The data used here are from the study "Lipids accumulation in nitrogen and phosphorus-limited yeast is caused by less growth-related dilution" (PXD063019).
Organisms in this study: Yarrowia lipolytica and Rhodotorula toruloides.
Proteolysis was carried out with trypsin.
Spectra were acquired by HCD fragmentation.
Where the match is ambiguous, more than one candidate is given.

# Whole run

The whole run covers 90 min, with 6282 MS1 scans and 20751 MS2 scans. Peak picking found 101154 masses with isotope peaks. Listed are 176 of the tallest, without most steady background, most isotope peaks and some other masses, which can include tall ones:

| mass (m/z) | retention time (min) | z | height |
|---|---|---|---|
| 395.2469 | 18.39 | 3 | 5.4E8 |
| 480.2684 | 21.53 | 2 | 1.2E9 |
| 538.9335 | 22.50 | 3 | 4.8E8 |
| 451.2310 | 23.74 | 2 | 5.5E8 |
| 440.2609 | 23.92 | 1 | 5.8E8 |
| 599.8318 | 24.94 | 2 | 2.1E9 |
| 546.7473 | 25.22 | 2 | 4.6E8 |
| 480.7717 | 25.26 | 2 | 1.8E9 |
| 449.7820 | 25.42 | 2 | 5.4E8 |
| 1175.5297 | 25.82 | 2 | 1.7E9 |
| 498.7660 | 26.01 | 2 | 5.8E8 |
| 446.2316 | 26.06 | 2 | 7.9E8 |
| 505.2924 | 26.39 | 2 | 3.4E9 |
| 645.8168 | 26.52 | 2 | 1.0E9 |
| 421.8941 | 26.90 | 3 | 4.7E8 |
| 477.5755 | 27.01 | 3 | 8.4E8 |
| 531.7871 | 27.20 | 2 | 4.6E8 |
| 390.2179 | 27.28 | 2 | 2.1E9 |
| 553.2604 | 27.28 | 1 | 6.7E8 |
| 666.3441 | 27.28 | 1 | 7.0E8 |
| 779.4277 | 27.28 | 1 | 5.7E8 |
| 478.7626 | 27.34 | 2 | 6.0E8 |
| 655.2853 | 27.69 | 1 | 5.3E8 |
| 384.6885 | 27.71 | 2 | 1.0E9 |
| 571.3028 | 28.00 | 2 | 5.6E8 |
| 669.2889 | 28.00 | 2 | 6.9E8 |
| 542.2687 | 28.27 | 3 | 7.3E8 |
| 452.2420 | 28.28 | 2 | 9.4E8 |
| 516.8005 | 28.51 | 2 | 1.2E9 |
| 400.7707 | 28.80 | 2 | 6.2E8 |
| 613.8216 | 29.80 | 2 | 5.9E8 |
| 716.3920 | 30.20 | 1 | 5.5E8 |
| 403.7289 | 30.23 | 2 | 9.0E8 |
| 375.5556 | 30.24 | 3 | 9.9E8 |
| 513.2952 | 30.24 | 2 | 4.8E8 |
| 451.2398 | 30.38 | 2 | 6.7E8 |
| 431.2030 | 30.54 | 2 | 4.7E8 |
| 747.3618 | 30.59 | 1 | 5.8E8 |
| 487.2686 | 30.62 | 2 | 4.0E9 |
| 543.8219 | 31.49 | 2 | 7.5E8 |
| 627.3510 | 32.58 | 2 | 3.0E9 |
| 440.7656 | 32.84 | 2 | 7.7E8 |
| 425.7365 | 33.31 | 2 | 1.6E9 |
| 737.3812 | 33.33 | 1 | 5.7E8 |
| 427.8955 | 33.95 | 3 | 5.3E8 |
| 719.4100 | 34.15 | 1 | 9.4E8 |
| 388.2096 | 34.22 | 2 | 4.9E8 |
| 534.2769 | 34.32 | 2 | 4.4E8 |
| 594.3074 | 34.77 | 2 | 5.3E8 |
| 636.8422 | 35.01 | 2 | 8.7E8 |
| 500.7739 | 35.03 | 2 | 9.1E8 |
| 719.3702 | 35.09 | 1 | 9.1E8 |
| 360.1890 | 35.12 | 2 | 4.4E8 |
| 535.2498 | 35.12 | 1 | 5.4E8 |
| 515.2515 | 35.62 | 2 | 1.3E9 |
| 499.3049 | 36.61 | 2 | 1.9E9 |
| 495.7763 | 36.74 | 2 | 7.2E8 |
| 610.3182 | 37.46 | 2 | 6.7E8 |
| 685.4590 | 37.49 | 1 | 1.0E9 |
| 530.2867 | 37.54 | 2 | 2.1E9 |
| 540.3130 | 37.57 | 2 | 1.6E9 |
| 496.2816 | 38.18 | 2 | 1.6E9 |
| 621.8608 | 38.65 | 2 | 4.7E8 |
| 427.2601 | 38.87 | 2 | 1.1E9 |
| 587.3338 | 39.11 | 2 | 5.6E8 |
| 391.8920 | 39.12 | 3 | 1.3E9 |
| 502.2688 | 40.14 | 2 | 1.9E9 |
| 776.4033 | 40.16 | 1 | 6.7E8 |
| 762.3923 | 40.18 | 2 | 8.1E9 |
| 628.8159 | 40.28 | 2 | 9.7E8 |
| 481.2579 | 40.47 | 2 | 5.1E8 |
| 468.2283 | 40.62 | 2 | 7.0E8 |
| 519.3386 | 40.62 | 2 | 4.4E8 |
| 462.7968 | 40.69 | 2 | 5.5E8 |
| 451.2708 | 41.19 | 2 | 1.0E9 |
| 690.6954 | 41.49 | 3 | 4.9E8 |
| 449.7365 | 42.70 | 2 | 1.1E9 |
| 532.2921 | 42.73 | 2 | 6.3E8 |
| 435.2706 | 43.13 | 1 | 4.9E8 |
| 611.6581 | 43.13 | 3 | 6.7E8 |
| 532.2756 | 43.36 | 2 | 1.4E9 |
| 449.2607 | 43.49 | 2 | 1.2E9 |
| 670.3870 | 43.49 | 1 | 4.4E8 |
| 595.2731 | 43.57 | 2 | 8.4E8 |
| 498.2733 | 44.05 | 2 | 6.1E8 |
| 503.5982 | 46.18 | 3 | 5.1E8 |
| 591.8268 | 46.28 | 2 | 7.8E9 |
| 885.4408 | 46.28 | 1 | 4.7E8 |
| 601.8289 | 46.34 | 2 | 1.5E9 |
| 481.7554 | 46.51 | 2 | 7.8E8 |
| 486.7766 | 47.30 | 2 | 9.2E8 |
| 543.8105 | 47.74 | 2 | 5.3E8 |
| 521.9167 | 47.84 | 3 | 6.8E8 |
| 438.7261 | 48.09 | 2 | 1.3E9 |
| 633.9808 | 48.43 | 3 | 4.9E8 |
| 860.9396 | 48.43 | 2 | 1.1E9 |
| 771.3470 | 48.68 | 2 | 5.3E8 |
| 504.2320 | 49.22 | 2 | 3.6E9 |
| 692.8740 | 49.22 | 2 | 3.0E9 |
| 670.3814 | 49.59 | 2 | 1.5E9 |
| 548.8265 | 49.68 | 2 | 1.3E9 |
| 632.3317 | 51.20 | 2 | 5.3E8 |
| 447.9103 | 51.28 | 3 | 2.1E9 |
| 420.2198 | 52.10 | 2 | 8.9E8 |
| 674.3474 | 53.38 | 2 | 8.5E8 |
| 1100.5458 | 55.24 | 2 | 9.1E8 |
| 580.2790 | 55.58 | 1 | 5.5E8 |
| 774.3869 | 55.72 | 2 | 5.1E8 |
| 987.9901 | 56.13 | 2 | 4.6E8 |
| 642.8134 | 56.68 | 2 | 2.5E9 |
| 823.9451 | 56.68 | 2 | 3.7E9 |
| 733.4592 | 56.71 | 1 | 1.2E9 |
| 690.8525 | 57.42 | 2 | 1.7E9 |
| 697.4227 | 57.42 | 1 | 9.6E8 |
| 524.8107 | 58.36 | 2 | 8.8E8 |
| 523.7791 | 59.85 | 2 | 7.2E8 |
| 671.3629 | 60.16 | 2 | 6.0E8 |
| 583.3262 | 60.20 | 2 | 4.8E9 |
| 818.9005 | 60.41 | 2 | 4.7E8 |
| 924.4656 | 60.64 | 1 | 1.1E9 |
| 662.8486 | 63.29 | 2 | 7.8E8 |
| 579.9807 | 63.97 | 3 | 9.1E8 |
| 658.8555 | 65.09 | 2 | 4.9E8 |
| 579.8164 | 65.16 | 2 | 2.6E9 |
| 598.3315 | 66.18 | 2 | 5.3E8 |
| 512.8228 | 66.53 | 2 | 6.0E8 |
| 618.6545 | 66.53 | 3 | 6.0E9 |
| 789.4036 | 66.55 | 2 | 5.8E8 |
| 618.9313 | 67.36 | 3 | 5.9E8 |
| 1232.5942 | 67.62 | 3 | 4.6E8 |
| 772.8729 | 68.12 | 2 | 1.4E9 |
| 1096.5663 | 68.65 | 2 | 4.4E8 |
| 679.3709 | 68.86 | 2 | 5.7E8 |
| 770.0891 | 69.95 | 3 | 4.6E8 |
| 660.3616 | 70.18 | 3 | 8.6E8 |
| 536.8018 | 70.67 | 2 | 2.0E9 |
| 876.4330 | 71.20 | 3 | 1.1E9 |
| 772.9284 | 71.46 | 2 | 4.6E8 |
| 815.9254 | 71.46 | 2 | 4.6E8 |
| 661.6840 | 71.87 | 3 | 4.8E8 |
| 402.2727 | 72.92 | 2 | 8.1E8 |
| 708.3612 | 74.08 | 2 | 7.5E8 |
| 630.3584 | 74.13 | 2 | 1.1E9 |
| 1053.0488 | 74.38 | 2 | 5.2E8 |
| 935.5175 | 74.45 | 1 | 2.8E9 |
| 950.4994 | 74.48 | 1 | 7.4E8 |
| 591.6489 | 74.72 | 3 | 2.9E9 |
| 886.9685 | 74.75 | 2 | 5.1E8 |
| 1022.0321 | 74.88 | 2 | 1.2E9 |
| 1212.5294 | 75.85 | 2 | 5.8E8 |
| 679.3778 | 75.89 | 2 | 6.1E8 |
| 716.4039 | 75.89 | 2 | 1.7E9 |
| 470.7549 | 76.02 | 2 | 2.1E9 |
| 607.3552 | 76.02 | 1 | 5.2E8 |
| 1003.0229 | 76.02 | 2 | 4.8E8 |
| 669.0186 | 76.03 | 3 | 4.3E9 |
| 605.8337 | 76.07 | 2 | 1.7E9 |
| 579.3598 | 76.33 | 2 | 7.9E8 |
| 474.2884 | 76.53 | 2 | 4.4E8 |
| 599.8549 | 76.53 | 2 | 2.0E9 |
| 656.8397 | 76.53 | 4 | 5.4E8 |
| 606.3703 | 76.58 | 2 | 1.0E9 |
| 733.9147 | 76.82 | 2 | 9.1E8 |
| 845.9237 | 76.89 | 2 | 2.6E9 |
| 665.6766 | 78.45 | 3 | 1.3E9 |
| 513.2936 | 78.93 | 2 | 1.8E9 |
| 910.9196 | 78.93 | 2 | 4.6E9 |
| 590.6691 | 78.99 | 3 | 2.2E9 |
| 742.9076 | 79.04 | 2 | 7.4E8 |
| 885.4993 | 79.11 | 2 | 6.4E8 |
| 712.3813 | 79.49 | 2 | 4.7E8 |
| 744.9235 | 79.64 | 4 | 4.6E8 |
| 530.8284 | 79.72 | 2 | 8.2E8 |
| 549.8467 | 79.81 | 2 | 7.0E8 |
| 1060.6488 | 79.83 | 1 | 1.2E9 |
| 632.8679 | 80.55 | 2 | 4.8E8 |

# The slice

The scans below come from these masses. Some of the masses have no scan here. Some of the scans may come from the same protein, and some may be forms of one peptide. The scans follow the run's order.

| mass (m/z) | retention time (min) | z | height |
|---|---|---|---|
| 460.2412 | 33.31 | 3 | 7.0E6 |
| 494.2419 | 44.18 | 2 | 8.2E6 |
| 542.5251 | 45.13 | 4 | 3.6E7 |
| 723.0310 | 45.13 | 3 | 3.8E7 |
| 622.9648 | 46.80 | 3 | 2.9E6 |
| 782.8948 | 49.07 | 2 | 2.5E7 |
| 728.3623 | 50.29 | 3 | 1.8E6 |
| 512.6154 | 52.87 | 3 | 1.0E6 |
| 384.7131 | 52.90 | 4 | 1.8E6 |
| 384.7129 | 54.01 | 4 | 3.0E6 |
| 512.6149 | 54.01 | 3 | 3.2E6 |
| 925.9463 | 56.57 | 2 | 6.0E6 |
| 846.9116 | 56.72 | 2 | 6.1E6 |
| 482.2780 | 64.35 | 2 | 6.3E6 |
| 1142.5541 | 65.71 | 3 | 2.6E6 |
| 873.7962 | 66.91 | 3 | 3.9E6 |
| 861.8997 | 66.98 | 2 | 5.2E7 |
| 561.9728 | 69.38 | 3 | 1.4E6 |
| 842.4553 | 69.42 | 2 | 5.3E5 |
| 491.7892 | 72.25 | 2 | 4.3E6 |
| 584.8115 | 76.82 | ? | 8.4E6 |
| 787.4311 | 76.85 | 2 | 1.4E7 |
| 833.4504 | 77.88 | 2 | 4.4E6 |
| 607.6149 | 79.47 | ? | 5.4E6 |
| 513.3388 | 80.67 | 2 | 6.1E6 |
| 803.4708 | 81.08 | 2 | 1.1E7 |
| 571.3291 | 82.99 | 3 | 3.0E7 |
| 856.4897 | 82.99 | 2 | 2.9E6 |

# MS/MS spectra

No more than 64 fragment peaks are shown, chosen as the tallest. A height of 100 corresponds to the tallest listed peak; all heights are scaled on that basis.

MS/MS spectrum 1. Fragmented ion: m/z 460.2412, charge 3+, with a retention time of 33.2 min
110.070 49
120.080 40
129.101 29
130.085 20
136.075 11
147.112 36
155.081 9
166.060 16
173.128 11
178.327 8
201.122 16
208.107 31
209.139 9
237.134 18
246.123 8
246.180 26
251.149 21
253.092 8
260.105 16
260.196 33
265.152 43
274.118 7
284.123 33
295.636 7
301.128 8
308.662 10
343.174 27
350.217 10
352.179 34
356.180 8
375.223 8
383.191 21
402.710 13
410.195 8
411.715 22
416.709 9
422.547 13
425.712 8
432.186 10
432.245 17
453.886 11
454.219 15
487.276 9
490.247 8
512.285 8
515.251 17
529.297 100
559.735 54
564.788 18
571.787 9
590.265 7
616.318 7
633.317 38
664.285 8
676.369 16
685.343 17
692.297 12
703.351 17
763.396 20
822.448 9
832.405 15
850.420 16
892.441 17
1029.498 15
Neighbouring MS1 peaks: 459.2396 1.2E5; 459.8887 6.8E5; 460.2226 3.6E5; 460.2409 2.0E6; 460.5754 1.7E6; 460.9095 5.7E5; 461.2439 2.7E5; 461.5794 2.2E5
Fragment annotation:
* 110.070 = H immonium
* 120.080 = F immonium
* 129.101 = y1-H2O
* 130.085 = y1-NH3
* 147.112 = y1
* 155.081 = internal PG
* 209.139 = internal HV-CO
* 237.134 = internal HV
* 246.180 = y2
* 251.149 = b2
* 265.152 = y5^2+
* 284.123 = internal PGE
* 308.662 = b5^2+
* 343.174 = b6-H2O^2+
* 350.217 = b3
* 352.179 = b6^2+
* 375.223 = y3
* 383.191 = internal PGEV
* 416.709 = b7-H2O^2+
* 422.547 = y11^3+
* 425.712 = b7^2+
* 432.245 = y4
* 487.276 = b4
* 515.251 = y9^2+
* 529.297 = y5
* 564.788 = y10^2+
* 616.318 = b5
* 633.317 = y11^2+
* 676.369 = y6
* 685.343 = b6-H2O
* 703.351 = b6
* 763.396 = y7
* 832.405 = b7-H2O
* 850.420 = b7
* 892.441 = y8
* 1029.498 = y9
Leading candidate: IHVHESFPGEVK (99%)
From: GmrSD restriction endonucleases N-terminal domain-containing protein (AAT19DRAFT_10111, A0A2S9ZZV0)

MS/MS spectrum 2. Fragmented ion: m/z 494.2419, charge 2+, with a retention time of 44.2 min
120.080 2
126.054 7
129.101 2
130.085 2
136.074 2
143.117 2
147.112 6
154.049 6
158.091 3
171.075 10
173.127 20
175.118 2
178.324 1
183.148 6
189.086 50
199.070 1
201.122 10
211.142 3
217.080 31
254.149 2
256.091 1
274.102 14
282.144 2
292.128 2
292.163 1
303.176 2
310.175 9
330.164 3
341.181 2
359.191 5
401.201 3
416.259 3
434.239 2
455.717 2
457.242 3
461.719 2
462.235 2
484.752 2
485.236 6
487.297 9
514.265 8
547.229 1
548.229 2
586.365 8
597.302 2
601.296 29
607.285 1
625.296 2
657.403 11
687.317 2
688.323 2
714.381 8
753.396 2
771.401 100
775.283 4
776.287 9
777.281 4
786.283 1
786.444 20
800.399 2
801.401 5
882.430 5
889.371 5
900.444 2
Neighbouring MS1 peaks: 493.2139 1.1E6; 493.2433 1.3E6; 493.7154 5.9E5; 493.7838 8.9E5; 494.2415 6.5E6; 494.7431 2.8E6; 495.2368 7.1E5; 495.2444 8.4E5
Fragment annotation:
* 120.080 = F immonium
* 129.101 = y1-H2O
* 130.085 = y1-NH3
* 136.074 = Y immonium
* 147.112 = y1
* 173.127 = internal LS-CO
* 189.086 = a2
* 199.070 = b2-H2O
* 201.122 = internal LS
* 217.080 = b2
* 256.091 = b3-H2O
* 274.102 = b3
* 292.128 = internal SGF
* 292.163 = y2-H2O
* 310.175 = y2
* 457.242 = y3
* 485.236 = precursor-H2O^2+
* 514.265 = y4
* 601.296 = y5
* 714.381 = y6
* 753.396 = y7-H2O
* 771.401 = y7
* 882.430 = y8-H2O
* 900.444 = y8
Leading candidate: SEGLSGFYK (99%)
From: Putative flavin-adenine dinucleotide transporter (AAT19DRAFT_14159, A0A2T0AAW2)

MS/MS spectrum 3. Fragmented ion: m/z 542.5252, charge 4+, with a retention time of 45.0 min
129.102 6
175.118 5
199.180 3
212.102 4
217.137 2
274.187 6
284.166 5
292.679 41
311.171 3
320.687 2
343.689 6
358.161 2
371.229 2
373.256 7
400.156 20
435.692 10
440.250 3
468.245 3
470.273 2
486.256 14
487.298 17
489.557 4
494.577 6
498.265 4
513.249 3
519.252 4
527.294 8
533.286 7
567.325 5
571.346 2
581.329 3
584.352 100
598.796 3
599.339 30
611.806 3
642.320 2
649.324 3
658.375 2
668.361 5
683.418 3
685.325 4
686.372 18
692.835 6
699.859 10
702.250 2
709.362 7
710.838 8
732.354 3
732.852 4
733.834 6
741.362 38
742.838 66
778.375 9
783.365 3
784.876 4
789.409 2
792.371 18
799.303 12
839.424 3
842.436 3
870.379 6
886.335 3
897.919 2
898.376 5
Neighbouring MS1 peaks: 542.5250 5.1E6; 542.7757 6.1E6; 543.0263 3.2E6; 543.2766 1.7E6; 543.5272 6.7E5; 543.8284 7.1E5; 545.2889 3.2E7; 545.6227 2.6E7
Fragment annotation:
* 175.118 = y1
* 212.102 = internal PN
* 274.187 = y2
* 284.166 = y5-NH3^2+
* 292.679 = y5^2+
* 311.171 = internal VPN
* 343.689 = b6^2+
* 358.161 = internal LED
* 371.229 = b3
* 373.256 = y3
* 468.245 = b4-H2O
* 470.273 = y4-NH3
* 486.256 = b4
* 487.298 = y4
* 494.577 = y13^3+
* 567.325 = y5-NH3
* 571.346 = a5
* 581.329 = b5-H2O
* 584.352 = y5
* 598.796 = y10^2+
* 599.339 = b5
* 611.806 = b11^2+
* 649.324 = y11^2+
* 658.375 = a6
* 668.361 = b6-H2O
* 683.418 = y6
* 685.325 = b12^2+
* 686.372 = b6
* 692.835 = y12^2+
* 709.362 = y13-CH4SO^2+
* 732.354 = y13-H2O^2+
* 732.852 = y13-NH3^2+
* 733.834 = b13-H2O^2+
* 741.362 = y13^2+
* 742.838 = b13^2+
* 783.365 = b14-H2O^2+
* 784.876 = y14^2+
* 792.371 = b14^2+
* 897.919 = b16^2+
Leading candidate: KLEDLSPSTHNM(+15.99)DVPNVVR (99%)
From: Eukaryotic translation initiation factor 5A (AAT19DRAFT_10527, A0A2S9ZZ14)

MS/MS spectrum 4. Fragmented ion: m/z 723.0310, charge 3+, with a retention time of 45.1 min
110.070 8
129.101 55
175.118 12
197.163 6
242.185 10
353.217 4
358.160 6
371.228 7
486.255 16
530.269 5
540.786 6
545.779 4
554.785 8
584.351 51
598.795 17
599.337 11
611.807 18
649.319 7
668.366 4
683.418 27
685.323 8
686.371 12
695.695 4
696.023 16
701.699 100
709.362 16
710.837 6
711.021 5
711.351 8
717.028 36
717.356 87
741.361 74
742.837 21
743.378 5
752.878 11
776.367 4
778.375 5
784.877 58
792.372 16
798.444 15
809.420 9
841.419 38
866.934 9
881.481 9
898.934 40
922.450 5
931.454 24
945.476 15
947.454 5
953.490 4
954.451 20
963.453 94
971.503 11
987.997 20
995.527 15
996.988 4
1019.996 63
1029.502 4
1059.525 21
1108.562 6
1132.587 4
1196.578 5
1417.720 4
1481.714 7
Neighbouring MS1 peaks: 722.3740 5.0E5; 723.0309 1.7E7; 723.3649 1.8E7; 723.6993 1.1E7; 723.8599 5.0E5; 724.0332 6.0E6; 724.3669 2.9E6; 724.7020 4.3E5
Same neutral mass as scan 3, at another charge and at about the same time. Shared peaks include that scan's b14^2+, y1, y5, y6, y10^2+, y11^2+, y13^2+ and y14^2+.
Fragment annotation:
* 110.070 = H immonium
* 175.118 = y1
* 242.185 = b2
* 353.217 = b3-H2O
* 358.160 = internal LED
* 371.228 = b3
* 486.255 = b4
* 530.269 = y9^2+
* 545.779 = b10-H2O^2+
* 554.785 = b10^2+
* 584.351 = y5
* 598.795 = y10^2+
* 599.337 = b5
* 611.807 = b11^2+
* 649.319 = y11^2+
* 668.366 = b6-H2O
* 683.418 = y6
* 685.323 = b12^2+
* 686.371 = b6
* 701.699 = precursor-CH4SO^3+
* 709.362 = y13-CH4SO^2+
* 717.028 = precursor-H2O^3+
* 717.356 = precursor-NH3^3+
* 741.361 = y13^2+
* 742.837 = b13^2+
* 752.878 = y14-CH4SO^2+
* 776.367 = y14-NH3^2+
* 784.877 = y14^2+
* 792.372 = b14^2+
* 798.444 = y7
* 809.420 = y15-CH4SO^2+
* 841.419 = y15^2+
* 866.934 = y16-CH4SO^2+
* 881.481 = y8-CH4SO
* 898.934 = y16^2+
* 931.454 = y17-CH4SO^2+
* 945.476 = y8
* 947.454 = b17^2+
* 953.490 = b9-H2O
* 954.451 = y17-H2O^2+
* 963.453 = y17^2+
* 971.503 = b9
* 987.997 = y18-CH4SO^2+
* 995.527 = y9-CH4SO
* 996.988 = b18^2+
* 1019.996 = y18^2+
* 1059.525 = y9
* 1108.562 = b10
* 1132.587 = y10-CH4SO
* 1196.578 = y10
* 1417.720 = y13-CH4SO
* 1481.714 = y13
Leading candidate: KLEDLSPSTHNM(+15.99)DVPNVVR (99%)
From: Eukaryotic translation initiation factor 5A (AAT19DRAFT_10527, A0A2S9ZZ14)

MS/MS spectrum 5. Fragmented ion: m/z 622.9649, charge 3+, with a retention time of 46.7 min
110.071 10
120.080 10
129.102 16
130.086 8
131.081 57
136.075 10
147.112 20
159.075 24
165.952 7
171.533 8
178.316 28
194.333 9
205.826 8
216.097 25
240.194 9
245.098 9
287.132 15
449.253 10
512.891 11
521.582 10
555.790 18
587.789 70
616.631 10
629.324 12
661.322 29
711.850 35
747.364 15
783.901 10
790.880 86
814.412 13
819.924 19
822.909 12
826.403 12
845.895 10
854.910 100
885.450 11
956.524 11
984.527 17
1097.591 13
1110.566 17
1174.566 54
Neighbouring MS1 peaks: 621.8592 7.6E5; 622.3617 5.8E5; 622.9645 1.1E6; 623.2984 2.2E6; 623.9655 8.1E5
Fragment annotation:
* 120.080 = F immonium
* 129.102 = y1-H2O
* 130.086 = y1-NH3
* 131.081 = a2
* 147.112 = y1
* 159.075 = b2
* 216.097 = b3
* 287.132 = b4
* 555.790 = y9-CH4SO^2+
* 587.789 = y9^2+
* 629.324 = y10-CH4SO^2+
* 661.322 = y10^2+
* 711.850 = y11^2+
* 747.364 = y12^2+
* 790.880 = y13^2+
* 822.909 = y15-CH4SO^2+
* 826.403 = y14^2+
* 845.895 = y15-H2O^2+
* 854.910 = y15^2+
* 1110.566 = y9-CH4SO
* 1174.566 = y9
Leading candidate: SAGASATFPM(+15.99)QC(+125.05)SALRK (98%)
From: Eukaryotic translation initiation factor 5A (AAT19DRAFT_10527, A0A2S9ZZ14)

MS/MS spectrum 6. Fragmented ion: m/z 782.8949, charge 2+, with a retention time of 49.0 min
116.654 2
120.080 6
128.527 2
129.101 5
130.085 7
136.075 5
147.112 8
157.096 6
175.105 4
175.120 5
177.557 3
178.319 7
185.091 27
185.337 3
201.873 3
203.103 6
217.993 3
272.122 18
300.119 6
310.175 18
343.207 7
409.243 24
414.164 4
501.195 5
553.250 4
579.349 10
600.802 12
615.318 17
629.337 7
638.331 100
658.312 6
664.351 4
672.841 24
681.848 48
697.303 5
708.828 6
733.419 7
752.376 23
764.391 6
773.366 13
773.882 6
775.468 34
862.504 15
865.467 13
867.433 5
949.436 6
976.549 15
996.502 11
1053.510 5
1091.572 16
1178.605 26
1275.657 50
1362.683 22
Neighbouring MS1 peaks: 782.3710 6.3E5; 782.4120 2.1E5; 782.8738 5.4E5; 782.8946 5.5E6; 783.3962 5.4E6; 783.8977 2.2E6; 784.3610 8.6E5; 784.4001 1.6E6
Fragment annotation:
* 129.101 = y1-H2O
* 130.085 = y1-NH3
* 136.075 = Y immonium
* 147.112 = y1
* 157.096 = internal VG
* 175.105 = a2
* 185.091 = b2-H2O
* 203.103 = b2
* 272.122 = b3-H2O
* 300.119 = internal PSD
* 310.175 = y2
* 409.243 = y3
* 414.164 = internal PSDN
* 501.195 = internal PSDNS
* 579.349 = y5
* 638.331 = y12^2+
* 672.841 = y13-H2O^2+
* 681.848 = y13^2+
* 773.882 = precursor-H2O^2+
* 775.468 = y7
* 862.504 = y8
* 976.549 = y9
* 1091.572 = y10
* 1178.605 = y11
* 1275.657 = y12
* 1362.683 = y13
Leading candidate: TTSPSDNSPVGIVYK (99%)
From: PIN domain-containing protein (AAT19DRAFT_16621, A0A2T0A3V2)

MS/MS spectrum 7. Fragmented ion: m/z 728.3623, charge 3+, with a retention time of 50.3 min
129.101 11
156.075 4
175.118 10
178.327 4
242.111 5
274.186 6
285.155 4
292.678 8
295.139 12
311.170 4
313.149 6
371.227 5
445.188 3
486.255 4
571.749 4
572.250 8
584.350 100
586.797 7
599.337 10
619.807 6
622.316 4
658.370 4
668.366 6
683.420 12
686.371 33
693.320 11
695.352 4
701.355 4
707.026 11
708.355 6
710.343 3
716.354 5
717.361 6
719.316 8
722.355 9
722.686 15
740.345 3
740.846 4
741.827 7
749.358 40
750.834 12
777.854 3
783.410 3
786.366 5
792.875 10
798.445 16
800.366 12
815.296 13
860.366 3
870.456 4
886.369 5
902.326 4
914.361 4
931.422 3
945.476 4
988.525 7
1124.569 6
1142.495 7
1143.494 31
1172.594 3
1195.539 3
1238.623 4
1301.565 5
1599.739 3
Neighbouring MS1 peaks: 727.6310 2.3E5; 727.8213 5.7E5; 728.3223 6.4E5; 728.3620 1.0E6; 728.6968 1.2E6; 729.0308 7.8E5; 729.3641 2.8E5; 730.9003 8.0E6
Relative to scan 3, the neutral mass is about 15.99 Da heavier. Recurring here: scan 3's b4, b5, b6, y1, y2, y5, y5^2+ and y6. Moved by the same mass, divided by the ion's charge: that scan's b11^2+ to 619.807, b12^2+ to 693.320, b13^2+ to 750.834, b14^2+ to 800.366, y13^2+ to 749.358.
Fragment annotation:
* 175.118 = y1
* 274.186 = y2
* 292.678 = y5^2+
* 311.170 = internal VPN
* 371.227 = b3
* 486.255 = b4
* 584.350 = y5
* 599.337 = b5
* 619.807 = b11^2+
* 668.366 = b6-H2O
* 683.420 = y6
* 686.371 = b6
* 693.320 = b12^2+
* 707.026 = precursor-CH4SO^3+
* 717.361 = y13-CH4SO^2+
* 722.355 = precursor-H2O^3+
* 722.686 = precursor-NH3^3+
* 740.345 = y13-H2O^2+
* 740.846 = y13-NH3^2+
* 741.827 = b13-H2O^2+
* 749.358 = y13^2+
* 750.834 = b13^2+
* 792.875 = y14^2+
* 798.445 = y7
* 800.366 = b14^2+
* 870.456 = b8
* 945.476 = y8
* 1124.569 = b10
* 1195.539 = y10-NH3
* 1599.739 = b14
Leading candidate: KLEDLSPSTH(+15.99)NM(+15.99)DVPNVVR (75%); something else (25%)
From: Eukaryotic translation initiation factor 5A (AAT19DRAFT_10527, A0A2S9ZZ14), if the peptide is right

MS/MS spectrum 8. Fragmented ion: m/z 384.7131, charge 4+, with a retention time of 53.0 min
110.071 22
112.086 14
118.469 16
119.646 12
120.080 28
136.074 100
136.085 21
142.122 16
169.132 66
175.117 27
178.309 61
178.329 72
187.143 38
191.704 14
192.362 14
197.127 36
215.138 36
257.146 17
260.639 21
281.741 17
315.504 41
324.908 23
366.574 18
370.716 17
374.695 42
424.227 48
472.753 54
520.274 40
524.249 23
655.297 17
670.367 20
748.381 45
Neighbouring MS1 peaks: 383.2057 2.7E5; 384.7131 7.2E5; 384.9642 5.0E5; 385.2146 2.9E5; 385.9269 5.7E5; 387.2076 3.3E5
Fragment annotation:
* 110.071 = H immonium
* 112.086 = R-NH3 immonium
* 136.074 = Y immonium
* 175.117 = y1
* 187.143 = a2
* 197.127 = b2-H2O
* 215.138 = b2
* 260.639 = y4^2+
* 315.504 = y8^3+
* 374.695 = y6^2+
* 424.227 = y7^2+
* 472.753 = y8^2+
* 520.274 = y4
* 748.381 = y6
Leading candidate: ITLTYPVLN(+0.98)HAHR (98%)
From: 6-phosphogluconolactonase (RHTO0S_27e00298g, A0A061BJ87)

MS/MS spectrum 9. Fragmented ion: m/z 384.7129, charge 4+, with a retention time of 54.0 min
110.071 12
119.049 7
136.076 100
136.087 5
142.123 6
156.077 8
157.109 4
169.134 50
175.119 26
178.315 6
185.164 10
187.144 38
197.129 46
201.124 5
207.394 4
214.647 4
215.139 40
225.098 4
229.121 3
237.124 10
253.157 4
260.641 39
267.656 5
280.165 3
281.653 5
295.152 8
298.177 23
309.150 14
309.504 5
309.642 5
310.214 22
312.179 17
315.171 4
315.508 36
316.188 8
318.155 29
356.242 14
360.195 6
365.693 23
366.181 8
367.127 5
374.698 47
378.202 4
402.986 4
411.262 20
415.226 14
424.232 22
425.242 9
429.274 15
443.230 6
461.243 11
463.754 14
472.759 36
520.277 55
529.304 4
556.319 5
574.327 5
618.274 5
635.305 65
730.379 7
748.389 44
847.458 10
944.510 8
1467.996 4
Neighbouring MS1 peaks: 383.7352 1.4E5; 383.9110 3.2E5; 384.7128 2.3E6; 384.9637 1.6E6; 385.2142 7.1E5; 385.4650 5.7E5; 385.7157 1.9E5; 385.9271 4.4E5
Same precursor as scan 8. Shared peaks include that scan's y1, y4, y4^2+, y6, y6^2+, y7^2+, y8^2+ and y8^3+.
Fragment annotation:
* 110.071 = H immonium
* 136.076 = Y immonium
* 157.109 = y1-H2O
* 175.119 = y1
* 187.144 = a2
* 197.129 = b2-H2O
* 201.124 = internal LN(+0.98)-CO
* 215.139 = b2
* 229.121 = internal LN(+0.98)
* 260.641 = y4^2+
* 295.152 = y2-NH3
* 298.177 = internal TLT-H2O
* 309.642 = y5-NH3^2+
* 310.214 = b3-H2O
* 312.179 = y2
* 315.508 = y8^3+
* 316.188 = internal TLT
* 318.155 = y5^2+
* 360.195 = internal YPV
* 366.181 = y6-NH3^2+
* 374.698 = y6^2+
* 378.202 = internal LTY
* 411.262 = b4-H2O
* 424.232 = y7^2+
* 425.242 = internal PVLN(+0.98)
* 429.274 = b4
* 461.243 = internal TYPV
* 472.759 = y8^2+
* 520.277 = y4
* 574.327 = b5-H2O
* 618.274 = y5-NH3
* 635.305 = y5
* 748.389 = y6
* 847.458 = y7
* 944.510 = y8
Leading candidate: ITLTYPVLN(+0.98)HAHR (99%)
From: 6-phosphogluconolactonase (RHTO0S_27e00298g, A0A061BJ87)

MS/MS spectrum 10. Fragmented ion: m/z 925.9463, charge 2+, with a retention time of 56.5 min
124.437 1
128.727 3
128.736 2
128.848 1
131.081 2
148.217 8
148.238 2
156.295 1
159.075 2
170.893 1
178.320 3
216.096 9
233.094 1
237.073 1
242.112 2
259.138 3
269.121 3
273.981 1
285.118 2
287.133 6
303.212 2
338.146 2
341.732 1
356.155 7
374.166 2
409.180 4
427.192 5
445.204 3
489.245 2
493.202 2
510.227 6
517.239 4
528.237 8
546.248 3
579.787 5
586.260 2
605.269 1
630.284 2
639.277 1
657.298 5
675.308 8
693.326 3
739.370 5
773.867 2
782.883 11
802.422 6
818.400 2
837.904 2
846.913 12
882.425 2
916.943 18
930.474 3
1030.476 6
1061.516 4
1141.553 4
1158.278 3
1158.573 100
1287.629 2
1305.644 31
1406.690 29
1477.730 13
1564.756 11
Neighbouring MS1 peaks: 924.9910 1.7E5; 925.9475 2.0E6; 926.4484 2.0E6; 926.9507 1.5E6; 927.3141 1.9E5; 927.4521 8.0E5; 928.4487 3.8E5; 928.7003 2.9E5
Relative to scan 5, the neutral mass is about 15.99 Da lighter. Recurring here: scan 5's b2, b3 and b4. Moved by the same mass, divided by the ion's charge: that scan's y9 to 1158.573, y9^2+ to 579.787, y12^2+ to 739.370, y13^2+ to 782.883, y14^2+ to 818.400.
Fragment annotation:
* 131.081 = a2
* 159.075 = b2
* 216.096 = b3
* 259.138 = a4
* 269.121 = b4-H2O
* 287.133 = b4
* 303.212 = y2
* 356.155 = b5-H2O
* 374.166 = b5
* 427.192 = b6-H2O
* 445.204 = b6
* 528.237 = b7-H2O
* 546.248 = b7
* 579.787 = y9^2+
* 675.308 = b8-H2O
* 693.326 = b8
* 739.370 = y12^2+
* 773.867 = y13-H2O^2+
* 782.883 = y13^2+
* 802.422 = y6
* 818.400 = y14^2+
* 837.904 = y15-H2O^2+
* 846.913 = y15^2+
* 882.425 = y16^2+
* 916.943 = precursor-H2O^2+
* 930.474 = y7
* 1061.516 = y8
* 1141.553 = y9-NH3
* 1158.573 = y9
* 1287.629 = y10-H2O
* 1305.644 = y10
* 1406.690 = y11
* 1477.730 = y12
* 1564.756 = y13
Leading candidate: SAGASATFPMQC(+125.05)SALRK (99%)
From: Eukaryotic translation initiation factor 5A (AAT19DRAFT_10527, A0A2S9ZZ14)

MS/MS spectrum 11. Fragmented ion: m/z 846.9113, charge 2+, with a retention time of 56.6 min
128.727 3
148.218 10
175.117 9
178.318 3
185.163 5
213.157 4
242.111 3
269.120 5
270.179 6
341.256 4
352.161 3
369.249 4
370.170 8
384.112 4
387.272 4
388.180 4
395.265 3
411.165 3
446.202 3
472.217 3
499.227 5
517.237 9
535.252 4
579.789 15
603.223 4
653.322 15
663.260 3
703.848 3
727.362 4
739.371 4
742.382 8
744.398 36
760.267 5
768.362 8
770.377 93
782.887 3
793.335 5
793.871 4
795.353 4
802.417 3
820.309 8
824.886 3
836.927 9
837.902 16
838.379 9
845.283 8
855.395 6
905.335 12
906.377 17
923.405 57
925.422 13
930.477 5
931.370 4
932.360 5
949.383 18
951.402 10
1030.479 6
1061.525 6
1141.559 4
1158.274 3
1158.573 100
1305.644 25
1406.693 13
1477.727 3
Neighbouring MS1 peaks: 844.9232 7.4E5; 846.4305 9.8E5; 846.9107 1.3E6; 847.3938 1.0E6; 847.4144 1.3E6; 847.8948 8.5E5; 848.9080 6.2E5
Compared with scan 10, this peptide measures about 158.07 Da lighter. Shared peaks include scan 10's y8, y9, y9^2+, y10, y11, y12, y12^2+ and y13^2+. Moved by the same mass: that scan's b7 to 388.180 (b5 here), b8 to 535.252 (b6 here).
Fragment annotation:
* 269.120 = b4-H2O
* 370.170 = b5-H2O
* 388.180 = b5
* 517.237 = b6-H2O
* 535.252 = b6
* 579.789 = y9^2+
* 653.322 = y10^2+
* 703.848 = y11^2+
* 739.371 = y12^2+
* 782.887 = y13^2+
* 802.417 = y6
* 837.902 = precursor-H2O^2+
* 930.477 = y7
* 1061.525 = y8
* 1141.559 = y9-NH3
* 1158.573 = y9
* 1305.644 = y10
* 1406.693 = y11
* 1477.727 = y12
Leading candidate: GASATFPMQC(+125.05)SALRK (99%)
From: Eukaryotic translation initiation factor 5A (AAT19DRAFT_10527, A0A2S9ZZ14)

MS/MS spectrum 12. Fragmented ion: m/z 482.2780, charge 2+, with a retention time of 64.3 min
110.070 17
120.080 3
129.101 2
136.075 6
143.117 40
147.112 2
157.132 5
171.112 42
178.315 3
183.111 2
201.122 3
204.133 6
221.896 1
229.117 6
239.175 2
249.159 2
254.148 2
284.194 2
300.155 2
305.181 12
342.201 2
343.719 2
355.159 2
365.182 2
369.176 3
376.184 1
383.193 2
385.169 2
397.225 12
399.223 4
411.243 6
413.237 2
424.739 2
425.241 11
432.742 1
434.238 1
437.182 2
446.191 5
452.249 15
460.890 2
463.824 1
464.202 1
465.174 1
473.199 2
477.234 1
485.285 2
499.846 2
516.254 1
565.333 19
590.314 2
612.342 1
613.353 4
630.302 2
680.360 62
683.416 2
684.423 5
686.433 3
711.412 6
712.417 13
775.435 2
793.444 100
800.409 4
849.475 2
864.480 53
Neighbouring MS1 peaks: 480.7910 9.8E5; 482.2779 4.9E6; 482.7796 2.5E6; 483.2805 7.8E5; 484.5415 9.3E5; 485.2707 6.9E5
Fragment annotation:
* 120.080 = F immonium
* 129.101 = y1-H2O
* 143.117 = a2
* 147.112 = y1
* 171.112 = b2
* 201.122 = internal ID-CO
* 204.133 = y2
* 229.117 = internal ID
* 284.194 = b3
* 300.155 = internal AID
* 305.181 = y3
* 342.201 = internal IDI
* 376.184 = internal DIF
* 397.225 = y7^2+
* 399.223 = b4
* 413.237 = internal AIDI
* 432.742 = y8^2+
* 434.238 = y4-H2O
* 452.249 = y4
* 477.234 = internal DIFT
* 565.333 = y5
* 680.360 = y6
* 775.435 = y7-H2O
* 793.444 = y7
* 864.480 = y8
Leading candidate: VAIDIFTGK (99%)
From: Eukaryotic translation initiation factor 5A (AAT19DRAFT_10527, A0A2S9ZZ14)

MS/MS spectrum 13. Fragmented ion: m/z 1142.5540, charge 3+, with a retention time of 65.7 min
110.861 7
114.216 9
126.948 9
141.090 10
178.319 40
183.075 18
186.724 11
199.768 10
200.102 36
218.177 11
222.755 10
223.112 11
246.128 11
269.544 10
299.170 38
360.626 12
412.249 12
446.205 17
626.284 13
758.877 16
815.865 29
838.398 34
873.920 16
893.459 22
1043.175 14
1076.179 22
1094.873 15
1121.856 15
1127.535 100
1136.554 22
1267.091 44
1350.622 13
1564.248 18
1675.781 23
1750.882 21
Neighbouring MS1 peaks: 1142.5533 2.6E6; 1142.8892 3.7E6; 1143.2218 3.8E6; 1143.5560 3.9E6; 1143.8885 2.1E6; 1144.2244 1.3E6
Fragment annotation: -
Leading candidate: no reliable match

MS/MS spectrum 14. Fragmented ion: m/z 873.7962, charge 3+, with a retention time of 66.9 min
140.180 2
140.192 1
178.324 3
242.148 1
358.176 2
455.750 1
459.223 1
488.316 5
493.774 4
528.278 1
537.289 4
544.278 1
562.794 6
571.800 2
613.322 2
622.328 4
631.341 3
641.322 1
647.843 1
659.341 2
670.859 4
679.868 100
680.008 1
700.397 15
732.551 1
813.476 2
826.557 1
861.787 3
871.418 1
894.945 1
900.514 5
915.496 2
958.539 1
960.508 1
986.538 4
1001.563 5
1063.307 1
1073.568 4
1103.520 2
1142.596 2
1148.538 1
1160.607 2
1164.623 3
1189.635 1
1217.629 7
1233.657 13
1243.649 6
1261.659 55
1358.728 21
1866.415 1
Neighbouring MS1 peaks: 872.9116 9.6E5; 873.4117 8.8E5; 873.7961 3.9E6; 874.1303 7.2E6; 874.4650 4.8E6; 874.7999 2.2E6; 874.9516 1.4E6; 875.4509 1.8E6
Fragment annotation:
* 242.148 = b2
* 358.176 = internal PPY
* 459.223 = internal TPPY
* 488.316 = y4
* 493.774 = b9^2+
* 528.278 = b10-H2O^2+
* 537.289 = b10^2+
* 544.278 = b4-NH3
* 571.800 = b11-H2O^2+
* 622.328 = b12-H2O^2+
* 631.341 = b12^2+
* 659.341 = internal PPYTSI
* 670.859 = b13-H2O^2+
* 679.868 = b13^2+
* 700.397 = y6
* 813.476 = y7
* 894.945 = b17-H2O^2+
* 900.514 = y8
* 915.496 = b8
* 958.539 = a9
* 960.508 = b18^2+
* 986.538 = b9
* 1001.563 = y9
* 1073.568 = b10
* 1142.596 = b11-H2O
* 1160.607 = b11
* 1164.623 = y10
* 1189.635 = y22^2+
* 1233.657 = a12
* 1243.649 = b12-H2O
* 1261.659 = b12
* 1358.728 = b13
Leading candidate: IQYRPVSAASSTPPYTSIPDVITR (99%)
From: Putative flavin-adenine dinucleotide transporter (AAT19DRAFT_14159, A0A2T0AAW2)

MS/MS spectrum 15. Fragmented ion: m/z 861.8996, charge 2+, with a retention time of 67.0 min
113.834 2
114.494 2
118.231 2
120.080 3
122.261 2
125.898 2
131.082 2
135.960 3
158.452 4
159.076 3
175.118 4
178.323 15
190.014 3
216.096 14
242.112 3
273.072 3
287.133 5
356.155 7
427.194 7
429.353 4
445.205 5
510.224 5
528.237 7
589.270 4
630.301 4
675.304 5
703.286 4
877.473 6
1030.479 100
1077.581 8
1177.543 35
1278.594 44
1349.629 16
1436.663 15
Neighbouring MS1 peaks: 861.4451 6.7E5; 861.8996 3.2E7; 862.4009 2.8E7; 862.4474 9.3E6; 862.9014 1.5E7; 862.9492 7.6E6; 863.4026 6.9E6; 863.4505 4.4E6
Against scan 10, the neutral mass is about 128.09 Da lighter. Recurring here: that scan's b2, b3, b4 and b6. Shifted by that mass: that scan's y2 to 175.118 (y1 here), y9 to 1030.479 (y8 here), y10 to 1177.543 (y9 here), y11 to 1278.594 (y10 here), y12 to 1349.629 (y11 here).
Fragment annotation:
* 120.080 = F immonium
* 131.082 = a2
* 159.076 = b2
* 175.118 = y1
* 216.096 = b3
* 287.133 = b4
* 356.155 = b5-H2O
* 427.194 = b6-H2O
* 445.205 = b6
* 528.237 = b7-H2O
* 589.270 = y9^2+
* 675.304 = b8-H2O
* 1030.479 = y8
* 1177.543 = y9
* 1278.594 = y10
* 1349.629 = y11
* 1436.663 = y12
Leading candidate: SAGASATFPMQC(+125.05)SALR (99%)
From: Eukaryotic translation initiation factor 5A (AAT19DRAFT_10527, A0A2S9ZZ14)

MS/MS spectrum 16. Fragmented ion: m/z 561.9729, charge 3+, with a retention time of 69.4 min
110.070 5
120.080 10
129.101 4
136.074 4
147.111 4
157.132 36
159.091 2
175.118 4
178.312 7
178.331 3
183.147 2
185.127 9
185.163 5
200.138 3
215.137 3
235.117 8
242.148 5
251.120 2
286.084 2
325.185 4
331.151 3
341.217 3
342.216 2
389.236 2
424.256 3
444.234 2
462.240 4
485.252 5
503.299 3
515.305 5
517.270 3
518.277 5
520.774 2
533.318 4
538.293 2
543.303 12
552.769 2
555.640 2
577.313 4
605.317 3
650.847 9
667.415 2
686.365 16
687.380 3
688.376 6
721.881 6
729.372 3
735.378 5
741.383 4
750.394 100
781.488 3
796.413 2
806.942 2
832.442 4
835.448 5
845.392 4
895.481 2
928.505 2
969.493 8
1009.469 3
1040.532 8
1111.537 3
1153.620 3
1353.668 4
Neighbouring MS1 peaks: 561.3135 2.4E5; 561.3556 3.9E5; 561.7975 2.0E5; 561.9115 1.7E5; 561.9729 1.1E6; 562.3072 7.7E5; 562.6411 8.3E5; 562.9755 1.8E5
Fragment annotation:
* 110.070 = H immonium
* 120.080 = F immonium
* 129.101 = y1-H2O
* 147.111 = y1
* 157.132 = a2
* 185.127 = b2
* 242.148 = b3
* 389.236 = y3
* 485.252 = y8^2+
* 518.277 = y4
* 520.774 = y9^2+
* 538.293 = y15^3+
* 577.313 = y10^2+
* 605.317 = y5
* 650.847 = y11^2+
* 686.365 = y12^2+
* 721.881 = y13^2+
* 741.383 = y14-H2O^2+
* 750.394 = y14^2+
* 806.942 = y15^2+
* 832.442 = y7
* 969.493 = y8
* 1040.532 = y9
* 1153.620 = y10
Leading candidate: ALGAAFLAHQVSELEK (99%)
From: PIN domain-containing protein (AAT19DRAFT_16621, A0A2T0A3V2)

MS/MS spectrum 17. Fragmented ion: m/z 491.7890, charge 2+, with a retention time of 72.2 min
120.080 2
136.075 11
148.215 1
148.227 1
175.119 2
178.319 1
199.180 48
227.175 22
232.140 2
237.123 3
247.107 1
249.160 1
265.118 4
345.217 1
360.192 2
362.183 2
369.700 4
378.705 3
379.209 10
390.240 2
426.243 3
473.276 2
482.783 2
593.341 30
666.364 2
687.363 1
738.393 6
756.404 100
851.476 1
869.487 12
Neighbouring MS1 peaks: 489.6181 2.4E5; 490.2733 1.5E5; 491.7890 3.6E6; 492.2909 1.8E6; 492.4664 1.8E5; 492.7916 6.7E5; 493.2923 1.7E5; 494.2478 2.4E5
Fragment annotation:
* 120.080 = F immonium
* 136.075 = Y immonium
* 175.119 = y1
* 199.180 = a2
* 227.175 = b2
* 232.140 = y2
* 237.123 = internal YT-CO
* 247.107 = internal YT-H2O
* 265.118 = internal YT
* 362.183 = y3-NH3
* 369.700 = y6-H2O^2+
* 378.705 = y6^2+
* 379.209 = y3
* 390.240 = b3
* 426.243 = y7-H2O^2+
* 473.276 = b4-H2O
* 482.783 = precursor-H2O^2+
* 593.341 = y5
* 738.393 = y6-H2O
* 756.404 = y6
* 851.476 = y7-H2O
* 869.487 = y7
Leading candidate: LLYTLFGR (99%)
From: BY PROTMAP: gi|814541231|emb|CEQ41447.1| SPOSA6832_03156, partial [Sporidiobolus salmonicolor] (FGENESH: predicted gene_8.46, A0A0K3CIM7)

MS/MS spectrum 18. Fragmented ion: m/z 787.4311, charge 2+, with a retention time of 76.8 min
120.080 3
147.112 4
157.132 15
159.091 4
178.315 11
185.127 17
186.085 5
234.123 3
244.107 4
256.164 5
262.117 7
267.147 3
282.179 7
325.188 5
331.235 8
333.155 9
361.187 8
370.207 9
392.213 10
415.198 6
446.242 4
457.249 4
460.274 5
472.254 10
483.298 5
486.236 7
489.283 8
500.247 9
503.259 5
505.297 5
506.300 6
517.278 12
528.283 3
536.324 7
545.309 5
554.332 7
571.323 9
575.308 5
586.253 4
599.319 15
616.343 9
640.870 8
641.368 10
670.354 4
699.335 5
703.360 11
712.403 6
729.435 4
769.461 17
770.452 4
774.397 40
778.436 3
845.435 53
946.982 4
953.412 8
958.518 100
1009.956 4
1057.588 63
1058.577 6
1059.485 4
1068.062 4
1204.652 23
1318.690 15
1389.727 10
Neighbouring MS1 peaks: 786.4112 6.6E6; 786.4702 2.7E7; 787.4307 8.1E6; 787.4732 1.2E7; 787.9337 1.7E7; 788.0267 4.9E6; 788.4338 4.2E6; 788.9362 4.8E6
Fragment annotation:
* 120.080 = F immonium
* 147.112 = y1
* 157.132 = a2
* 185.127 = b2
* 186.085 = internal AN
* 234.123 = internal NF-CO
* 256.164 = b3
* 262.117 = internal NF
* 331.235 = y3
* 333.155 = internal ANF
* 361.187 = internal NFV
* 370.207 = b4
* 446.242 = internal LANF
* 460.274 = y4
* 489.283 = a5
* 500.247 = b5-NH3
* 517.278 = b5
* 575.308 = y5
* 599.319 = b6-NH3
* 616.343 = b6
* 703.360 = y6
* 712.403 = b7-NH3
* 729.435 = b7
* 774.397 = y7
* 778.436 = precursor-H2O^2+
* 845.435 = y8
* 958.518 = y9
* 1057.588 = y10
* 1204.652 = y11
* 1318.690 = y12
* 1389.727 = y13
Leading candidate: ALANFVLAAQDEALK (99%)
From: 6-phosphogluconolactonase (RHTO0S_27e00298g, A0A061BJ87)

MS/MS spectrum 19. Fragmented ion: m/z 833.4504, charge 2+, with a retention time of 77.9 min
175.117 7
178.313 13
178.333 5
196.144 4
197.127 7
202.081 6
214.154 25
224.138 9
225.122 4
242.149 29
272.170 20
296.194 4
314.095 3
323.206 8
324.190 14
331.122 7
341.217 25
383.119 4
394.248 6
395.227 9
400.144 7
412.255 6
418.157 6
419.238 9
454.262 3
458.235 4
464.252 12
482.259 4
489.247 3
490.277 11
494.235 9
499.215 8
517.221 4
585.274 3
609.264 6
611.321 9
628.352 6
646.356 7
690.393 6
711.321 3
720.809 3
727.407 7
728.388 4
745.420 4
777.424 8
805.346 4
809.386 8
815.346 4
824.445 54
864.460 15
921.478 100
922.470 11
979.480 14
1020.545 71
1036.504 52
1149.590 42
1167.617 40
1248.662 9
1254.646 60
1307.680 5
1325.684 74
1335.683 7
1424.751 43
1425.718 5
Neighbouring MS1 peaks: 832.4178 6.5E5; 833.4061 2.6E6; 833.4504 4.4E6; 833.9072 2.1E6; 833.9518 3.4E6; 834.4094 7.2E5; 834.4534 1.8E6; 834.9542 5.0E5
Fragment annotation:
* 175.117 = y1
* 214.154 = a2
* 224.138 = b2-H2O
* 225.122 = b2-NH3
* 242.149 = b2
* 272.170 = y2
* 323.206 = b3-H2O
* 324.190 = b3-NH3
* 341.217 = b3
* 394.248 = b4-H2O
* 395.227 = b4-NH3
* 412.255 = b4
* 419.238 = y3
* 482.259 = b5-NH3
* 490.277 = y4
* 646.356 = b6
* 690.393 = y6
* 727.407 = b7-H2O
* 745.420 = b7
* 777.424 = y7
* 824.445 = precursor-H2O^2+
* 864.460 = y8
* 921.478 = y9
* 1020.545 = y10
* 1167.617 = y11
* 1254.646 = y12
* 1307.680 = y13-H2O
* 1325.684 = y13
* 1424.751 = y14
Leading candidate: QLVASFVGSSSIAFPR (99%)
From: 6-phosphogluconolactonase (RHTO0S_27e00298g, A0A061BJ87)

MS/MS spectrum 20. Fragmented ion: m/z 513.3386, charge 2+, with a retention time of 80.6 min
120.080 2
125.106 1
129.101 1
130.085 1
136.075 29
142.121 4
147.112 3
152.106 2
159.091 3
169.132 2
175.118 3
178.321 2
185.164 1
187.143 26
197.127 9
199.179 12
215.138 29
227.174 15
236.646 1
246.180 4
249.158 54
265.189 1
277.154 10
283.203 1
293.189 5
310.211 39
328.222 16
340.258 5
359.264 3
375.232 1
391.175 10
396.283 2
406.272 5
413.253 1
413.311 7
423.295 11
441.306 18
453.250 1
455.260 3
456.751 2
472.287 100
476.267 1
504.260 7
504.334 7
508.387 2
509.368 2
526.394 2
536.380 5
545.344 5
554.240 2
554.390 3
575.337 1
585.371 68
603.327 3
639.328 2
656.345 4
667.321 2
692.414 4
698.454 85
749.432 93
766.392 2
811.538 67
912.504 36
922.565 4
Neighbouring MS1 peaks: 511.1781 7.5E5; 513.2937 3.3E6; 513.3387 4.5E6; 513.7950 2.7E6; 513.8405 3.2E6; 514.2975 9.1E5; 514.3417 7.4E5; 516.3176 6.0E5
Fragment annotation:
* 175.118 = y1
* 187.143 = a2
* 197.127 = b2-H2O
* 199.179 = internal IL-CO
* 215.138 = b2
* 227.174 = internal IL
* 236.646 = y4^2+
* 293.189 = y5^2+
* 310.211 = b3-H2O
* 328.222 = b3
* 340.258 = internal ILL
* 375.232 = y3
* 406.272 = y7^2+
* 413.311 = a4
* 423.295 = b4-H2O
* 441.306 = b4
* 455.260 = y4-NH3
* 472.287 = y4
* 504.334 = precursor-H2O^2+
* 526.394 = a5
* 536.380 = b5-H2O
* 554.390 = b5
* 585.371 = y5
* 698.454 = y6
* 811.538 = y7
Leading candidate: LTILLPSLR (99%)
From: L domain-like protein (AAT19DRAFT_8593, A0A2T0AHP6)
Likely also present: LYGFWIVK (2+), giving y1 147.112, y2 246.180, b2 277.154, y3 359.264, y4 545.344, b5 667.321, y5 692.414, y6 749.432

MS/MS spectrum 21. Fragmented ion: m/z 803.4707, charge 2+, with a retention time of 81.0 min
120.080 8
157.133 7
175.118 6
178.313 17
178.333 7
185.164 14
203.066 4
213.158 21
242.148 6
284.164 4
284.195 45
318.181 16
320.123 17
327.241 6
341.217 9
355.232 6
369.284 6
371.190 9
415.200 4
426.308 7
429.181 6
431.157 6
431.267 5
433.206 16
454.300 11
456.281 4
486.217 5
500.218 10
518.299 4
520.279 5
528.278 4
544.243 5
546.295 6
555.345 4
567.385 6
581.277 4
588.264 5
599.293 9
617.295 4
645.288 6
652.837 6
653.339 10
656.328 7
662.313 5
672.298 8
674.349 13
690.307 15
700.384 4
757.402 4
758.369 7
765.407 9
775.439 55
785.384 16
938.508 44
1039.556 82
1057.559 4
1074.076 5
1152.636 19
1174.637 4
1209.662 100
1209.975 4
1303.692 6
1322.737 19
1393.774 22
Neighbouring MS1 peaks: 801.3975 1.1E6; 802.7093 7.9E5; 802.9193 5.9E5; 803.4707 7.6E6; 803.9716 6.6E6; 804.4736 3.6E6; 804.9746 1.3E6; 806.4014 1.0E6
Fragment annotation:
* 175.118 = y1
* 185.164 = a2
* 213.158 = b2
* 242.148 = internal AIG
* 284.195 = b3
* 341.217 = internal QVI
* 355.232 = internal AIGI
* 426.308 = a5
* 454.300 = b5
* 520.279 = y8^2+
* 567.385 = b6
* 775.439 = y6
* 938.508 = y7
* 1039.556 = y8
* 1152.636 = y9
* 1209.662 = y10
* 1322.737 = y11
* 1393.774 = y12
Leading candidate: LVAIGITYPYQVIR (99%)
From: Putative flavin-adenine dinucleotide transporter (AAT19DRAFT_14159, A0A2T0AAW2)

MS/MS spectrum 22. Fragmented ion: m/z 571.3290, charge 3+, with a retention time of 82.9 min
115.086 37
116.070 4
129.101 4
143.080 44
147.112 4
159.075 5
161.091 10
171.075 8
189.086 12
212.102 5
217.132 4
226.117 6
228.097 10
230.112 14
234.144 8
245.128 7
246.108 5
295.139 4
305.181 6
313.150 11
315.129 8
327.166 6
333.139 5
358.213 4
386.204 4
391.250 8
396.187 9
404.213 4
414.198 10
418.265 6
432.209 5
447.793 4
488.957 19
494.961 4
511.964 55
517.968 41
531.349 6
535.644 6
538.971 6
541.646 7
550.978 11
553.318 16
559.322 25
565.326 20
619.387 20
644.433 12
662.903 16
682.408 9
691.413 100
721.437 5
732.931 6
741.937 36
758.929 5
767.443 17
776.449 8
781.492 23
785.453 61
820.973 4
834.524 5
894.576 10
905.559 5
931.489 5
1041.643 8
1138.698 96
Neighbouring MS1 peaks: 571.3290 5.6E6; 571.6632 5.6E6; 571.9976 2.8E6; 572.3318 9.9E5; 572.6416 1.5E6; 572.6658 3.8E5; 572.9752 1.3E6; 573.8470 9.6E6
Fragment annotation:
* 115.086 = a2
* 129.101 = y1-H2O
* 143.080 = b2
* 147.112 = y1
* 159.075 = internal AS
* 161.091 = internal ST-CO
* 171.075 = internal ST-H2O
* 189.086 = internal ST
* 212.102 = b3-H2O
* 217.132 = internal PF-CO
* 228.097 = internal STG-H2O
* 230.112 = b3
* 234.144 = y2
* 245.128 = internal PF
* 246.108 = internal STG
* 305.181 = y3
* 313.150 = b4-H2O
* 333.139 = internal STGS
* 358.213 = internal PFI
* 391.250 = y7^2+
* 418.265 = y4
* 447.793 = y8^2+
* 494.961 = y14^3+
* 531.349 = y5
* 565.326 = precursor-H2O^3+
* 619.387 = y11^2+
* 644.433 = y6
* 662.903 = y12^2+
* 682.408 = y13-H2O^2+
* 691.413 = y13^2+
* 721.437 = internal PFIHLI
* 732.931 = y14-H2O^2+
* 741.937 = y14^2+
* 776.449 = y15-H2O^2+
* 781.492 = y7
* 785.453 = y15^2+
* 820.973 = y16^2+
* 894.576 = y8
* 931.489 = b10
* 1041.643 = y9
* 1138.698 = y10
Leading candidate: AASTGSVPFIHLILASK (99%)
From: RHTO0S13e03554g1_1 (RHTO0S_13e03554g, A0A061BGA7)

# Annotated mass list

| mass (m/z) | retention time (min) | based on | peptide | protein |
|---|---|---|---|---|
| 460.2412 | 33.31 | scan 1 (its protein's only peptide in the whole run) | IHVHESFPGEVK | GmrSD restriction endonucleases N-terminal domain-containing protein (A0A2S9ZZV0) (rests on one peptide) |
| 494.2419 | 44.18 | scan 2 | SEGLSGFYK | Putative flavin-adenine dinucleotide transporter (A0A2T0AAW2) |
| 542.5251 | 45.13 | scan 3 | KLEDLSPSTHNM(+15.99)DVPNVVR | Eukaryotic translation initiation factor 5A (A0A2S9ZZ14) |
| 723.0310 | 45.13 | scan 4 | KLEDLSPSTHNM(+15.99)DVPNVVR | Eukaryotic translation initiation factor 5A (A0A2S9ZZ14) |
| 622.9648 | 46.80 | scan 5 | SAGASATFPM(+15.99)QC(+125.05)SALRK | Eukaryotic translation initiation factor 5A (A0A2S9ZZ14) |
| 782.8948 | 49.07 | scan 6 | TTSPSDNSPVGIVYK | PIN domain-containing protein (A0A2T0A3V2) |
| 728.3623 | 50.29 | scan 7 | KLEDLSPSTH(+15.99)NM(+15.99)DVPNVVR (uncertain) | Eukaryotic translation initiation factor 5A (A0A2S9ZZ14), if the peptide is right |
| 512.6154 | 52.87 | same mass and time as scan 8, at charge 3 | ITLTYPVLN(+0.98)HAHR | 6-phosphogluconolactonase (A0A061BJ87) |
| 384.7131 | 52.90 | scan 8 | ITLTYPVLN(+0.98)HAHR | 6-phosphogluconolactonase (A0A061BJ87) |
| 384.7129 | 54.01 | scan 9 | ITLTYPVLN(+0.98)HAHR | 6-phosphogluconolactonase (A0A061BJ87) |
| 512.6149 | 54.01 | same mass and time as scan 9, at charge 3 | ITLTYPVLN(+0.98)HAHR | 6-phosphogluconolactonase (A0A061BJ87) |
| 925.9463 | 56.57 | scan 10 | SAGASATFPMQC(+125.05)SALRK | Eukaryotic translation initiation factor 5A (A0A2S9ZZ14) |
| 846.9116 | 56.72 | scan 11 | GASATFPMQC(+125.05)SALRK | Eukaryotic translation initiation factor 5A (A0A2S9ZZ14) |
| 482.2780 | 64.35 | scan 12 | VAIDIFTGK | Eukaryotic translation initiation factor 5A (A0A2S9ZZ14) |
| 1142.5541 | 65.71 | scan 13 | unknown | - |
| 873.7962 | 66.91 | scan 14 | IQYRPVSAASSTPPYTSIPDVITR | Putative flavin-adenine dinucleotide transporter (A0A2T0AAW2) |
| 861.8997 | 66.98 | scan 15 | SAGASATFPMQC(+125.05)SALR | Eukaryotic translation initiation factor 5A (A0A2S9ZZ14) |
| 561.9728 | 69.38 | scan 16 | ALGAAFLAHQVSELEK | PIN domain-containing protein (A0A2T0A3V2) |
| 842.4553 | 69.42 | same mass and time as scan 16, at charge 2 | ALGAAFLAHQVSELEK | PIN domain-containing protein (A0A2T0A3V2) |
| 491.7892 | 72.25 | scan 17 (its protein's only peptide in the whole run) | LLYTLFGR | BY PROTMAP: gi|814541231|emb|CEQ41447.1| SPOSA6832_03156, partial [Sporidiobolus salmonicolor] (A0A0K3CIM7) (rests on one peptide) |
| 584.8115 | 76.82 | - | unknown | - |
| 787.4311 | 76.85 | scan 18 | ALANFVLAAQDEALK | 6-phosphogluconolactonase (A0A061BJ87) |
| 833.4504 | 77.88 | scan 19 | QLVASFVGSSSIAFPR | 6-phosphogluconolactonase (A0A061BJ87) |
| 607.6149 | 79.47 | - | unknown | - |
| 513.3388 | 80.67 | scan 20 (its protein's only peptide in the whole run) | LTILLPSLR | L domain-like protein (A0A2T0AHP6) (rests on one peptide) |
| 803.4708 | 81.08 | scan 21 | LVAIGITYPYQVIR | Putative flavin-adenine dinucleotide transporter (A0A2T0AAW2) |
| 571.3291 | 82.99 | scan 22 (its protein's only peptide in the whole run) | AASTGSVPFIHLILASK | RHTO0S13e03554g1_1 (A0A061BGA7) (rests on one peptide) |
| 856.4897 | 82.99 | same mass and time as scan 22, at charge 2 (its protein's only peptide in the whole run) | AASTGSVPFIHLILASK | RHTO0S13e03554g1_1 (A0A061BGA7) (rests on one peptide) |

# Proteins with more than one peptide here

- Scans 2, 14 and 21: 3 peptides of Putative flavin-adenine dinucleotide transporter (AAT19DRAFT_14159, A0A2T0AAW2). These scans cover residues 232-245, 248-271 and 275-283 of its 331 residues.
- Scans 3, 4, 5, 10, 11, 12 and 15: 5 peptides of Eukaryotic translation initiation factor 5A (AAT19DRAFT_10527, A0A2S9ZZ14). These scans cover residues 15-31 and 63-90 of its 159 residues. Scan 7 may belong here too.
- Scans 6 and 16: 2 peptides of PIN domain-containing protein (AAT19DRAFT_16621, A0A2T0A3V2). These scans cover residues 14-29 and 226-240 of its 392 residues.
- Scans 8, 9, 18 and 19: 3 peptides of 6-phosphogluconolactonase (RHTO0S_27e00298g, A0A061BJ87). These scans cover residues 29-43, 134-149 and 194-206 of its 269 residues.